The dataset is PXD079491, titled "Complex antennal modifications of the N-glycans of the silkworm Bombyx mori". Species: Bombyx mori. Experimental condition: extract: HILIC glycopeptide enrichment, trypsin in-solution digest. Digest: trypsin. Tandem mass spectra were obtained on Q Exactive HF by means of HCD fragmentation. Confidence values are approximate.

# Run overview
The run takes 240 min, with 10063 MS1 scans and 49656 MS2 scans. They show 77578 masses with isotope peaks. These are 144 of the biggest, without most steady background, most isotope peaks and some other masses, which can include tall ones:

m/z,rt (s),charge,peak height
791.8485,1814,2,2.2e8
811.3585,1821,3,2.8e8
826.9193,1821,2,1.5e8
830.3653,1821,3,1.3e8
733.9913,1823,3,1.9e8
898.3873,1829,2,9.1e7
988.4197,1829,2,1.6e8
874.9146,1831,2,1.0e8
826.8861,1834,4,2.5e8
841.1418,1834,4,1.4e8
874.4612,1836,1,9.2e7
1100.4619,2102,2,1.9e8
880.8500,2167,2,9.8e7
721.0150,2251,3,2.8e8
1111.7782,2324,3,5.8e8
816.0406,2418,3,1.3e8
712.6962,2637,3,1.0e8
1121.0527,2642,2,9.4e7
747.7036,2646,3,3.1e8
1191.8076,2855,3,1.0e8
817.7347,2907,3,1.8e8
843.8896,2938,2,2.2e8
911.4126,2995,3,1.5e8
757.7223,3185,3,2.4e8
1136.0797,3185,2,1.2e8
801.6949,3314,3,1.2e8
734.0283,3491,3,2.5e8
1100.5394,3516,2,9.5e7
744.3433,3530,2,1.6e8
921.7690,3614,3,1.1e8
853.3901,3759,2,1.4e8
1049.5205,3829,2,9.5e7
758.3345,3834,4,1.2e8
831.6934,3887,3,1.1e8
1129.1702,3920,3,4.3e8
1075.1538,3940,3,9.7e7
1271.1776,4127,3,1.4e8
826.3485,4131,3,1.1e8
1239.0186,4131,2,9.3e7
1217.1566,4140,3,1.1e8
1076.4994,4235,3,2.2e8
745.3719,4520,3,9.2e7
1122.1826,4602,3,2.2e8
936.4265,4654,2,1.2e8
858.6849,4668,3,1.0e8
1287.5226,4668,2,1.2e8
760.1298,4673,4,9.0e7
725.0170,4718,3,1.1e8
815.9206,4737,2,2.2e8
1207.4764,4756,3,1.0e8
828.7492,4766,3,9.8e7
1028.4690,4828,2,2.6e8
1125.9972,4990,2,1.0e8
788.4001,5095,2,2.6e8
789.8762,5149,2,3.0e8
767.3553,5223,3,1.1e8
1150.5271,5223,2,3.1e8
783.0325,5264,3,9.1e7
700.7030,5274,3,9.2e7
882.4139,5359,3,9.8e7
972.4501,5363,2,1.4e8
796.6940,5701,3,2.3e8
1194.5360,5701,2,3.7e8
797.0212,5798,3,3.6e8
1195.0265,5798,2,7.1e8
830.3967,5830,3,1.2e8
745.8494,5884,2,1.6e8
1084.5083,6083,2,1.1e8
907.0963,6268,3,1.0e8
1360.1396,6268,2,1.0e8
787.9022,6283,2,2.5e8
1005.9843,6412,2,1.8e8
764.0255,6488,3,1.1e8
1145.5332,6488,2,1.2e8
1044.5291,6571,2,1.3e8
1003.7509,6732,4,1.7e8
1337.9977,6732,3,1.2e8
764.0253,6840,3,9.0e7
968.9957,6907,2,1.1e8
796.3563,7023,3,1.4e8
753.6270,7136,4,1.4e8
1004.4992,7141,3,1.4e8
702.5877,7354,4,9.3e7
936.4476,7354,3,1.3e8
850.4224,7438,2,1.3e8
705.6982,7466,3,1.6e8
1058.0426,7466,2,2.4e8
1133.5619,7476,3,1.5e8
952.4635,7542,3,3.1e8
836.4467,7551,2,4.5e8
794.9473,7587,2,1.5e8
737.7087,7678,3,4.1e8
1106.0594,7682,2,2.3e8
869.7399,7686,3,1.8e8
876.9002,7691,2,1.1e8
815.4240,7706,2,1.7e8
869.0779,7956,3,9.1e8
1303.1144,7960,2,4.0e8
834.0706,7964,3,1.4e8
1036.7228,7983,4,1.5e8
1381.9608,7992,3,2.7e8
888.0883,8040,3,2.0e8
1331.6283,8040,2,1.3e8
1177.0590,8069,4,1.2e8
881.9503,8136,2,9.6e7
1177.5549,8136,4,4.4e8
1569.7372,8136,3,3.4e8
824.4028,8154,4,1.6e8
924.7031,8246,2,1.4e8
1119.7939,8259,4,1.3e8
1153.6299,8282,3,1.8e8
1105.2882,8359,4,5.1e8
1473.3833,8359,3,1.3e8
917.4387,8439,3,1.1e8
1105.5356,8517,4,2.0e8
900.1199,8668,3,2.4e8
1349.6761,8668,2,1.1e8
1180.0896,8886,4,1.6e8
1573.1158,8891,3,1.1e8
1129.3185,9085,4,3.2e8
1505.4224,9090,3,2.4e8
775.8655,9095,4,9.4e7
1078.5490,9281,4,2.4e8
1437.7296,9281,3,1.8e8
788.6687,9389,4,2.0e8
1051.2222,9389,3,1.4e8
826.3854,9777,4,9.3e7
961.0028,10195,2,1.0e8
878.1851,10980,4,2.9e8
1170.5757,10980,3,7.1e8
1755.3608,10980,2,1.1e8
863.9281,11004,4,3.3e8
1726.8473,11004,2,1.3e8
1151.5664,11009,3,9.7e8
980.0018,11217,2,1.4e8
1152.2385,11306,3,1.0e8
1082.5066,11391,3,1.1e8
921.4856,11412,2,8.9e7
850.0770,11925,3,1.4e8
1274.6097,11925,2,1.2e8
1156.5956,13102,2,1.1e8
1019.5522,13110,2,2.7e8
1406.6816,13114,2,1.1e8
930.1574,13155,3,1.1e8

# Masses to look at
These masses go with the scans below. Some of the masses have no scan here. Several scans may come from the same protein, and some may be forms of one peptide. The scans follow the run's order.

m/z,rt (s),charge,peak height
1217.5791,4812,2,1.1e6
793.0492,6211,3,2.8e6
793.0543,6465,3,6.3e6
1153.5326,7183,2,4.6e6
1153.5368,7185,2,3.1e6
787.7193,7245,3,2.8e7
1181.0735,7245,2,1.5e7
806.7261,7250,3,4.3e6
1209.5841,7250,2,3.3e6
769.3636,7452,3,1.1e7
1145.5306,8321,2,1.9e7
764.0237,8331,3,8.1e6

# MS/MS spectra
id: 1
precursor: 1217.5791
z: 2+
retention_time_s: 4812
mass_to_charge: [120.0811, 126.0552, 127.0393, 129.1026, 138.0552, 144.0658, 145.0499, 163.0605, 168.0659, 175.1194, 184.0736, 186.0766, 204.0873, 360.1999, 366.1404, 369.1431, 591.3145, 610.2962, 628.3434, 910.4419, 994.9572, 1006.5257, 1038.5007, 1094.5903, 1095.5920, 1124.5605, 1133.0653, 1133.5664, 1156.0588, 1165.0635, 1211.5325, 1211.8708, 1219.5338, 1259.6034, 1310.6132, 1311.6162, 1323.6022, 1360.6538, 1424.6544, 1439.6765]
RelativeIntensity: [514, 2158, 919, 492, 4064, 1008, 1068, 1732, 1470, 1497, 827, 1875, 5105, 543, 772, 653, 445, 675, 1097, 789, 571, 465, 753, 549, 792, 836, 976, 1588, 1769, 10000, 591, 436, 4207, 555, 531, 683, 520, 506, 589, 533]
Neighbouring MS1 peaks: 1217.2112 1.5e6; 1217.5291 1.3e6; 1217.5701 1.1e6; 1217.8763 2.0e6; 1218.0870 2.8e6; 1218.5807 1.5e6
Possible peptides: no confident match

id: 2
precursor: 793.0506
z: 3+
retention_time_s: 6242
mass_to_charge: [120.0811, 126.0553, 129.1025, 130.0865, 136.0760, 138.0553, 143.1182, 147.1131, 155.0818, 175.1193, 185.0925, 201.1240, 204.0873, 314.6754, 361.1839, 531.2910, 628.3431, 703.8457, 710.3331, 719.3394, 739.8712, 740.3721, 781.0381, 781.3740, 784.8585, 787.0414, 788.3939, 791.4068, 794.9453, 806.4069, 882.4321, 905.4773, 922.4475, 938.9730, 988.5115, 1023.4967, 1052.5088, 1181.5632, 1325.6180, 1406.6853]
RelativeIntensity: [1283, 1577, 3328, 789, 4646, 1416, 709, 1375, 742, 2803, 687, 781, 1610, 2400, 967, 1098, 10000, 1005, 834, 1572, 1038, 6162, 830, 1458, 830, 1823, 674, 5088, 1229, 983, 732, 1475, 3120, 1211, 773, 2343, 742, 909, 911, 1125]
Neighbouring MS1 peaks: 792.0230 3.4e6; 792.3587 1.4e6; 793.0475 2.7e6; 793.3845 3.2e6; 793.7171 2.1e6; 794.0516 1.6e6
Possible peptides:
  KDLYANTVM[Oxidation]SGGTTMYPGIADR, high, 99%
Protein: Actin, muscle-type A1 (P07836)
Peak labels: y1 (175.1193), y3 (361.1839), y5 (531.2910), y6 (628.3431), y6(2+) (314.6754), y7 (791.4068), y8 (922.4475), y9 (1023.4967), y11 (1181.5632), y13 (1325.6180), b7 (806.4069), b8 (905.4773), b9 (1052.5088), b7-H2O (788.3939), b9-CH4SO (988.5115), b14-H2O(2+) (719.3394), b15-H2O(2+) (784.8585), parent-H2O(3+) (787.0414), PG internal (155.0818), TV internal (201.1240), immonium Y (136.0760)

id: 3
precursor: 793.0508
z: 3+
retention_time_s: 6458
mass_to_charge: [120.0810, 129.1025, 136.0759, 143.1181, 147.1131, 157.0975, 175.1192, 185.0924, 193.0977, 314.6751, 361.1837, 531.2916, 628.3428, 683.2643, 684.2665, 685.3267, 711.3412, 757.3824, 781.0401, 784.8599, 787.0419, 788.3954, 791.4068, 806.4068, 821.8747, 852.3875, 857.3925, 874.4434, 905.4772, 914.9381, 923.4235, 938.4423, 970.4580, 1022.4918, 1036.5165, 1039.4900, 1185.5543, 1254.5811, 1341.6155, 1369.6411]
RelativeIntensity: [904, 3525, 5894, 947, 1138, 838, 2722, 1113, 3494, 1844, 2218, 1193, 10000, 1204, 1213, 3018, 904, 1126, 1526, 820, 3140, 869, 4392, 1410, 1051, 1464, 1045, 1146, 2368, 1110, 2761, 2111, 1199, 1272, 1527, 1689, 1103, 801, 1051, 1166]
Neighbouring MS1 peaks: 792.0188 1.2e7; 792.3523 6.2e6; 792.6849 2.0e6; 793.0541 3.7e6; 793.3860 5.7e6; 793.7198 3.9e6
The same precursor as scan 2, but 4 min later. A modification may sit on another residue here, which would move the fragments between the two sites. Recurring here: that scan's b7, b8, y1, y3, y5, y6, y6(2+) and y7.
Possible peptides:
  KDLYANTVMSGGTTM[Oxidation]YPGIADR, high, 99%
Protein: Actin, muscle-type A1 (P07836)
Peak labels: y1 (175.1192), y3 (361.1837), y5 (531.2916), y6 (628.3428), y6(2+) (314.6751), y7 (791.4068), y8 (938.4423), y9 (1039.4900), y12 (1254.5811), y13 (1341.6155), b7 (806.4068), b8 (905.4772), b9 (1036.5165), y8-CH4SO (874.4434), b7-H2O (788.3954), b14-H2O(2+) (711.3412), b15-H2O(2+) (784.8599), parent-H2O(3+) (787.0419), immonium Y (136.0759)

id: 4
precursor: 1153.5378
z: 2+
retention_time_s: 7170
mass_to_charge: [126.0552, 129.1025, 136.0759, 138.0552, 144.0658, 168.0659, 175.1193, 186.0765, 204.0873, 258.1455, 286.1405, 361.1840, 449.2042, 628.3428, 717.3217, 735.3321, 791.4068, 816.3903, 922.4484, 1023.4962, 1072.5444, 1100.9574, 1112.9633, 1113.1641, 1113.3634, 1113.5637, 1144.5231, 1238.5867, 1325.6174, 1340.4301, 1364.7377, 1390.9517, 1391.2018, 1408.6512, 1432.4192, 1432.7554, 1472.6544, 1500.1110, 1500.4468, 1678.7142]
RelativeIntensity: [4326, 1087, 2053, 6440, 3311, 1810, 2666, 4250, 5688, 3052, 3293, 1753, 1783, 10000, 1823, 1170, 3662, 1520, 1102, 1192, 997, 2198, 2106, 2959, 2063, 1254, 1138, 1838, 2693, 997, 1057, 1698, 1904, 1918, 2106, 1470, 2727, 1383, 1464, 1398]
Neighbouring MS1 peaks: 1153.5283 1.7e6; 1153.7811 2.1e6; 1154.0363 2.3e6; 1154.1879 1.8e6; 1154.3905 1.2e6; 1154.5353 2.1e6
Relative to scan 2, the neutral mass is about 71.07 Da lighter. The peaks in common include scan 2's y1, y3, y6, y7, y8, y9 and y13. Shifted by that mass: that scan's b7 to 735.3321 (b6 here).
Possible peptides:
  [Carbamidomethyl]-DLYANTVM[Oxidation]SGGTTMYPGIADR, medium, 65%
  D[Carbamidomethyl]LYANTVM[Oxidation]SGGTTMYPGIADR, very low, 5%
The site of the modification is ambiguous.
Protein: Actin, muscle-type A1 (P07836), if the peptide is right
Peak labels, taking the likeliest candidate: y1 (175.1193), y3 (361.1840), y6 (628.3428), y7 (791.4068), y8 (922.4484), y9 (1023.4962), y12 (1238.5867), y13 (1325.6174), y14 (1472.6544), b2 (286.1405), b3 (449.2042), b6 (735.3321), b15 (1678.7142), y14-CH4SO (1408.6512), b6-H2O (717.3217), b7-H2O (816.3903), a2 (258.1455), parent-H2O(2+) (1144.5231), immonium Y (136.0759)

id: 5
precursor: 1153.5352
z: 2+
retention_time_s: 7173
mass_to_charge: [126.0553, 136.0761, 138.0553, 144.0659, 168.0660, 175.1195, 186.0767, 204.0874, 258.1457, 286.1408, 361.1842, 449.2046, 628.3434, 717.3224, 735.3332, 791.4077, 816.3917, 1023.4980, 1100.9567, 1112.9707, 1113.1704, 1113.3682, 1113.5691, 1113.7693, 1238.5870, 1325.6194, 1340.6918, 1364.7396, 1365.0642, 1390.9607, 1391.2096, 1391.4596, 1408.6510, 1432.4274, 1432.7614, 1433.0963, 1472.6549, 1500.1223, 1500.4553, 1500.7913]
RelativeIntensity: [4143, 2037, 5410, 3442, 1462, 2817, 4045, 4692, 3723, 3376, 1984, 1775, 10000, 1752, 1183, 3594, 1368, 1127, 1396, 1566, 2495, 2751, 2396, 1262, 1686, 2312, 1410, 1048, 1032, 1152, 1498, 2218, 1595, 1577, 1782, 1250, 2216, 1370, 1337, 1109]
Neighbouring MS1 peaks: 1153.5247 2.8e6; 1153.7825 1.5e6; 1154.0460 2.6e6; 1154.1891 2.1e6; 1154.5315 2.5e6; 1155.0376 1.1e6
Against scan 2, this peptide measures about 71.07 Da lighter. Recurring here: scan 2's y1, y3, y6, y7, y9 and y13. Shifted by that mass: scan 2's b7 to 735.3332 (b6 here).
Possible peptides:
  [Carbamidomethyl]-DLYANTVM[Oxidation]SGGTTMYPGIADR, low, 60%
  D[Carbamidomethyl]LYANTVM[Oxidation]SGGTTMYPGIADR, very low, 10%
The site of the modification is ambiguous.
Protein: Actin, muscle-type A1 (P07836), if the peptide is right
Peak labels, taking the likeliest candidate: y1 (175.1195), y3 (361.1842), y6 (628.3434), y7 (791.4077), y9 (1023.4980), y12 (1238.5870), y13 (1325.6194), y14 (1472.6549), b2 (286.1408), b3 (449.2046), b6 (735.3332), y14-CH4SO (1408.6510), b6-H2O (717.3224), b7-H2O (816.3917), a2 (258.1457), immonium Y (136.0761)

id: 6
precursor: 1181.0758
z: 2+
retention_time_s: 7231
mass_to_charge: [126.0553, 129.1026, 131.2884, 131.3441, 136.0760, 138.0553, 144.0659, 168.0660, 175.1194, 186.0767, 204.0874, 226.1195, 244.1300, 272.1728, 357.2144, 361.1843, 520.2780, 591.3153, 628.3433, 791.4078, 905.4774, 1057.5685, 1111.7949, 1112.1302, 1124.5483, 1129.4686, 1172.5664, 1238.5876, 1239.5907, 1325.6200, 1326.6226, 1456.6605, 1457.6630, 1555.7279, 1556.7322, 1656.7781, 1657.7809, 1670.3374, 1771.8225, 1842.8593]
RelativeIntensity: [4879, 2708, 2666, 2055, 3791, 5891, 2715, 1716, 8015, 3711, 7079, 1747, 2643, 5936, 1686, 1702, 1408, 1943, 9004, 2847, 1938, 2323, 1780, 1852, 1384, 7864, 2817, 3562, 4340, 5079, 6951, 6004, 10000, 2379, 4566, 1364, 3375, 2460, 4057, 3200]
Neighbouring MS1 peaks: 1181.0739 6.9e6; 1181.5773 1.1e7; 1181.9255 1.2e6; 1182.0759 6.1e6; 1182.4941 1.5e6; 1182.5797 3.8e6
Against scan 2, the neutral mass is about 15.99 Da lighter. Recurring here: scan 2's b8, y1, y3, y6, y7 and y13.
Possible peptides:
  KDLYANTVMSGGTTMYPGIADR, high, 99%
Protein: Actin, muscle-type A1 (P07836)
Peak labels: y1 (175.1194), y3 (361.1843), y6 (628.3433), y7 (791.4078), y10 (1124.5483), y12 (1238.5876), y13 (1325.6200), y14 (1456.6605), y15 (1555.7279), y16 (1656.7781), b2 (244.1300), b3 (357.2144), b4 (520.2780), b5 (591.3153), b8 (905.4774), b2-H2O (226.1195), immonium Y (136.0760), y12 13C (1239.5907), y13 13C (1326.6226), y14 13C (1457.6630)

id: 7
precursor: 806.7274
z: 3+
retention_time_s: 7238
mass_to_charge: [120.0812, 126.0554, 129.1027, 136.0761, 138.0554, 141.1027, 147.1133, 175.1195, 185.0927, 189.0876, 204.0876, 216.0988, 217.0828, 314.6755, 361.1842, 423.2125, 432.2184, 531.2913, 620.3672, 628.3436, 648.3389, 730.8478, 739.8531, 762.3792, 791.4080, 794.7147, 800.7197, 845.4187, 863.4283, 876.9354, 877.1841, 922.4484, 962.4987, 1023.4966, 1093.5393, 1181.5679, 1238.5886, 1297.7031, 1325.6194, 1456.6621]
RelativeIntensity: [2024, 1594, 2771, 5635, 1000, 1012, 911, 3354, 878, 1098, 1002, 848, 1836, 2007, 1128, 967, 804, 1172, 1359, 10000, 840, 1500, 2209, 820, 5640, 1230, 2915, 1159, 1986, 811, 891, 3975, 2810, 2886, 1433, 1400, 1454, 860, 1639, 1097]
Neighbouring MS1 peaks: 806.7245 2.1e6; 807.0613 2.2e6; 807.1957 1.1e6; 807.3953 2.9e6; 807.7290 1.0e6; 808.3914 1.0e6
Possible peptides:
  [Carbamidomethyl]-KDLYANTVMSGGTTMYPGIADR, very low, 30%
  KD[Carbamidomethyl]LYANTVMSGGTTMYPGIADR, very low, 15%
The site of the modification is ambiguous.
Protein: Actin, muscle-type A1 (P07836), if the peptide is right
Peak labels, taking the likeliest candidate: y1 (175.1195), y3 (361.1842), y5 (531.2913), y6 (628.3436), y6(2+) (314.6755), y7 (791.4080), y8 (922.4484), y9 (1023.4966), y11 (1181.5679), y12 (1238.5886), y13 (1325.6194), y14 (1456.6621), b5 (648.3389), b6 (762.3792), b7 (863.4283), b7(2+) (432.2184), b8 (962.4987), b9 (1093.5393), b7-H2O (845.4187), b7-H2O(2+) (423.2125), b14-H2O(2+) (739.8531), parent-H2O(3+) (800.7197), NT internal (216.0988), immonium Y (136.0761)

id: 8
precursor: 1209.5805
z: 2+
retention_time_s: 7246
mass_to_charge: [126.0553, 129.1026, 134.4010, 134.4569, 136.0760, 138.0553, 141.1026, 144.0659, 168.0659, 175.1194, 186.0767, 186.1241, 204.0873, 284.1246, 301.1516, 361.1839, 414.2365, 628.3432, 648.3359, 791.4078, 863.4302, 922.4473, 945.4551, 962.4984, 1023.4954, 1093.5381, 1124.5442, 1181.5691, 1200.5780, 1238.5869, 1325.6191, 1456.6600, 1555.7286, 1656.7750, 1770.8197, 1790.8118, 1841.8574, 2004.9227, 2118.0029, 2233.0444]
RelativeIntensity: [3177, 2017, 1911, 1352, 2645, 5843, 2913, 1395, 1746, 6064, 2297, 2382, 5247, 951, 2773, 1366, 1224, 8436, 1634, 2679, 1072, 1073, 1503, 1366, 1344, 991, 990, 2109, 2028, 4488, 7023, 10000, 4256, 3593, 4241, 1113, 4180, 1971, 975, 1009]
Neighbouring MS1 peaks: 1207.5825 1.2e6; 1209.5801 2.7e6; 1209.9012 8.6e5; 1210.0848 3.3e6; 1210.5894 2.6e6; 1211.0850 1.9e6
Relative to scan 6, the neutral mass is about 57.01 Da heavier. Recurring here: scan 6's y6, y7, y10, y12, y13, y14, y15 and y16. Shifted by that mass: scan 6's b5 to 648.3359, b8 to 962.4984.
Possible peptides:
  [Carbamidomethyl]-KDLYANTVMSGGTTMYPGIADR, fairly high, 90%
Protein: Actin, muscle-type A1 (P07836)
Peak labels: y1 (175.1194), y3 (361.1839), y6 (628.3432), y7 (791.4078), y8 (922.4473), y9 (1023.4954), y10 (1124.5442), y11 (1181.5691), y12 (1238.5869), y13 (1325.6191), y14 (1456.6600), y15 (1555.7286), y16 (1656.7750), y17 (1770.8197), y18 (1841.8574), y19 (2004.9227), y20 (2118.0029), y21 (2233.0444), b1 (186.1241), b2 (301.1516), b3 (414.2365), b5 (648.3359), b7 (863.4302), b8 (962.4984), b9 (1093.5381), b16 (1790.8118), b2-NH3 (284.1246), parent-H2O(2+) (1200.5780), immonium Y (136.0760)

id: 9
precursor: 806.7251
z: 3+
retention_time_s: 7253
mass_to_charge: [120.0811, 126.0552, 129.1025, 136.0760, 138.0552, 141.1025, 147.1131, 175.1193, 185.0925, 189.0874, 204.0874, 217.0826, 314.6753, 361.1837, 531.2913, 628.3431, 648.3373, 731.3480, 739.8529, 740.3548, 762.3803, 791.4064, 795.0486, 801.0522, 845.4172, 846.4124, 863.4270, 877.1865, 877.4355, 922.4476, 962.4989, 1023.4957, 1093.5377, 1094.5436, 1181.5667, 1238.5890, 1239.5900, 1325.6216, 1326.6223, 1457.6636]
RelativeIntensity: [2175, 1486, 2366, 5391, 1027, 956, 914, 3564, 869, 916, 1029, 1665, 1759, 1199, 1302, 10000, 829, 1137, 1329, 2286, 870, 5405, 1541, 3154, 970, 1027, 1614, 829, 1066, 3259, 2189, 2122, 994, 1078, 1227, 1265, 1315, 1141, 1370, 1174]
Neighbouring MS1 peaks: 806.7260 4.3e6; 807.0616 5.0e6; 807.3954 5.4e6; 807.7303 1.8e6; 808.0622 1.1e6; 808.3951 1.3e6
Possible peptides:
  [Carbamidomethyl]-KDLYANTVMSGGTTMYPGIADR, very low, 35%
  KD[Carbamidomethyl]LYANTVMSGGTTMYPGIADR, very low, 15%
The site of the modification is ambiguous.
Protein: Actin, muscle-type A1 (P07836), if the peptide is right
Peak labels, taking the likeliest candidate: y1 (175.1193), y3 (361.1837), y5 (531.2913), y6 (628.3431), y6(2+) (314.6753), y7 (791.4064), y8 (922.4476), y9 (1023.4957), y11 (1181.5667), y12 (1238.5890), y13 (1325.6216), b5 (648.3373), b6 (762.3803), b7 (863.4270), b8 (962.4989), b9 (1093.5377), b7-H2O (845.4172), b14-H2O(2+) (739.8529), parent-NH3(3+) (801.0522), immonium Y (136.0760), b14-H2O(2+) 13C (740.3548), b9 13C (1094.5436), y12 13C (1239.5900), y13 13C (1326.6223)

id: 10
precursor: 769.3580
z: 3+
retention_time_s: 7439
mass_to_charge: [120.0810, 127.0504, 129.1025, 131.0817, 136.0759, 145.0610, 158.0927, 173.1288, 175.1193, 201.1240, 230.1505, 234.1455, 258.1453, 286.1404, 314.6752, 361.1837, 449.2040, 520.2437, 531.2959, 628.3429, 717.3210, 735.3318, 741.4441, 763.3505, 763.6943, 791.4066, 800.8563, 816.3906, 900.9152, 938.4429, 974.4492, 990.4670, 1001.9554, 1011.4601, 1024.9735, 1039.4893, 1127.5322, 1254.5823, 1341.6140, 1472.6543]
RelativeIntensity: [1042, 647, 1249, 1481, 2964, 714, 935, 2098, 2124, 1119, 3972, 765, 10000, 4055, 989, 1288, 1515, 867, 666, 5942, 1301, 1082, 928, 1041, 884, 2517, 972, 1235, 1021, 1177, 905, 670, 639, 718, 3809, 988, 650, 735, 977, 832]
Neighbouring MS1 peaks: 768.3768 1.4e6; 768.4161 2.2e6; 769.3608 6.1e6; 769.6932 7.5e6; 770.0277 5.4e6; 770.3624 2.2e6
Compared with scan 2, the neutral mass is about 71.08 Da lighter. Recurring here: scan 2's y1, y3, y6, y6(2+) and y7. Moved by the same mass: scan 2's b7 to 735.3318 (b6 here).
Possible peptides:
  [Carbamidomethyl]-DLYANTVMSGGTTM[Oxidation]YPGIADR, medium, 70%
Protein: Actin, muscle-type A1 (P07836), if the peptide is right
Peak labels: y1 (175.1193), y3 (361.1837), y6 (628.3429), y6(2+) (314.6752), y7 (791.4066), y8 (938.4429), y9 (1039.4893), y12 (1254.5823), y13 (1341.6140), y14 (1472.6543), b2 (286.1404), b3 (449.2040), b4 (520.2437), b6 (735.3318), y1-NH3 (158.0927), y19-H2O(2+) (1001.9554), b6-H2O (717.3210), b7-H2O (816.3906), a1 (145.0610), a2 (258.1453), parent-H2O(3+) (763.3505), TV-CO internal (173.1288), TV internal (201.1240), immonium Y (136.0759)

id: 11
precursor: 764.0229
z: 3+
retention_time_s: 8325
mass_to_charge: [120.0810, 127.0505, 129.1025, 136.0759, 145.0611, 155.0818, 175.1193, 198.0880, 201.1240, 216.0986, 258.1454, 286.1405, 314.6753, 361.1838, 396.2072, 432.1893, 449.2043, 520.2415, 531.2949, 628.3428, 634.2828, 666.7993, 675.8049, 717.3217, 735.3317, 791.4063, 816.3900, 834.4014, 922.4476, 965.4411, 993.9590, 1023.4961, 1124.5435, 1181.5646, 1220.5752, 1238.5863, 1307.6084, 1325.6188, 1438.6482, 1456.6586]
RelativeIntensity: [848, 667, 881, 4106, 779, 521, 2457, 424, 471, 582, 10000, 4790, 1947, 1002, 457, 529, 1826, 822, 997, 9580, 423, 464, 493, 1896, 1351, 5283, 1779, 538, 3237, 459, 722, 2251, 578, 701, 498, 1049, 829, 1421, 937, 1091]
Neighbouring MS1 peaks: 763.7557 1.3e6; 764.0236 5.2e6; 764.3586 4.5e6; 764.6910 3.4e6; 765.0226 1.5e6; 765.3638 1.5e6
Compared with scan 6, this peptide measures about 71.09 Da lighter. Recurring here: that scan's y1, y3, y6, y7, y10, y12, y13 and y14. Shifted by that mass: scan 6's b8 to 834.4014 (b7 here).
Possible peptides:
  [Carbamidomethyl]-DLYANTVMSGGTTMYPGIADR, medium, 70%
Protein: Actin, muscle-type A1 (P07836), if the peptide is right
Peak labels: y1 (175.1193), y3 (361.1838), y5 (531.2949), y6 (628.3428), y6(2+) (314.6753), y7 (791.4063), y7(2+) (396.2072), y8 (922.4476), y9 (1023.4961), y10 (1124.5435), y11 (1181.5646), y12 (1238.5863), y13 (1325.6188), y14 (1456.6586), b2 (286.1405), b3 (449.2043), b4 (520.2415), b5 (634.2828), b6 (735.3317), b7 (834.4014), b8 (965.4411), y12-H2O (1220.5752), y13-H2O (1307.6084), y14-H2O (1438.6482), y19-H2O(2+) (993.9590), b6-H2O (717.3217), b7-H2O (816.3900), a1 (145.0611), a2 (258.1454), PG internal (155.0818), NT-H2O internal (198.0880), TV internal (201.1240), NT internal (216.0986), immonium Y (136.0759)

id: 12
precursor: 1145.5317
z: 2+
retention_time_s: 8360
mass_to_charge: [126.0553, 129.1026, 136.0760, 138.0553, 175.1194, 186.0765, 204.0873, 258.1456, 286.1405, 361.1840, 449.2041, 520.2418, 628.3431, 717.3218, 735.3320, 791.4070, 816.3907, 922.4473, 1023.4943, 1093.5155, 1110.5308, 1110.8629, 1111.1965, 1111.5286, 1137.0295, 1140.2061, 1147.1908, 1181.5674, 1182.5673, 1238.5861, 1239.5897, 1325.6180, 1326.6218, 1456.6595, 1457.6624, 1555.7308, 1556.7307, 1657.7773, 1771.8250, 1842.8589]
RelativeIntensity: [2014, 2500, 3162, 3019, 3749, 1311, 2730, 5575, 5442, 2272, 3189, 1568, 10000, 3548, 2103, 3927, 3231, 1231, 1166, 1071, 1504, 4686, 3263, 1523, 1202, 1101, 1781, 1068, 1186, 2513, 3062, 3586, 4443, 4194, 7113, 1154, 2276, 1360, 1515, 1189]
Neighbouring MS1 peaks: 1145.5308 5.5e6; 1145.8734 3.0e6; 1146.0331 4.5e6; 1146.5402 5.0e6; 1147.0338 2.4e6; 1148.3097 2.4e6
Compared with scan 6, this peptide measures about 71.09 Da lighter. Recurring here: that scan's y1, y3, y6, y7, y12, y13, y14 and y15.
Possible peptides:
  [Carbamidomethyl]-DLYANTVMSGGTTMYPGIADR, medium, 65%
Protein: Actin, muscle-type A1 (P07836), if the peptide is right
Peak labels: y1 (175.1194), y3 (361.1840), y6 (628.3431), y7 (791.4070), y8 (922.4473), y9 (1023.4943), y11 (1181.5674), y12 (1238.5861), y13 (1325.6180), y14 (1456.6595), y15 (1555.7308), b2 (286.1405), b3 (449.2041), b4 (520.2418), b6 (735.3320), b6-H2O (717.3218), b7-H2O (816.3907), a2 (258.1456), immonium Y (136.0760), y11 13C (1182.5673), y12 13C (1239.5897), y13 13C (1326.6218), y14 13C (1457.6624)

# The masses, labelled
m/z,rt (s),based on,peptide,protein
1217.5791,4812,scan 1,no label,-
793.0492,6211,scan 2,KDLYANTVM[Oxidation]SGGTTMYPGIADR,"Actin, muscle-type A1 (P07836)"
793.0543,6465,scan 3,KDLYANTVMSGGTTM[Oxidation]YPGIADR,"Actin, muscle-type A1 (P07836)"
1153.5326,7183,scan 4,[Carbamidomethyl]-DLYANTVM[Oxidation]SGGTTMYPGIADR (uncertain),"Actin, muscle-type A1 (P07836), if the peptide is right"
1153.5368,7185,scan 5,[Carbamidomethyl]-DLYANTVM[Oxidation]SGGTTMYPGIADR (uncertain),"Actin, muscle-type A1 (P07836), if the peptide is right"
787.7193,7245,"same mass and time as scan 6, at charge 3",KDLYANTVMSGGTTMYPGIADR,"Actin, muscle-type A1 (P07836)"
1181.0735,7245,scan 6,KDLYANTVMSGGTTMYPGIADR,"Actin, muscle-type A1 (P07836)"
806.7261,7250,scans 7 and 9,[Carbamidomethyl]-KDLYANTVMSGGTTMYPGIADR (only a guess),"Actin, muscle-type A1 (P07836), if the peptide is right"
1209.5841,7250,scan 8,[Carbamidomethyl]-KDLYANTVMSGGTTMYPGIADR,"Actin, muscle-type A1 (P07836)"
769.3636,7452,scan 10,[Carbamidomethyl]-DLYANTVMSGGTTM[Oxidation]YPGIADR (uncertain),"Actin, muscle-type A1 (P07836), if the peptide is right"
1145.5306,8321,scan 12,[Carbamidomethyl]-DLYANTVMSGGTTMYPGIADR (uncertain),"Actin, muscle-type A1 (P07836), if the peptide is right"
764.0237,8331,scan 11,[Carbamidomethyl]-DLYANTVMSGGTTMYPGIADR (uncertain),"Actin, muscle-type A1 (P07836), if the peptide is right"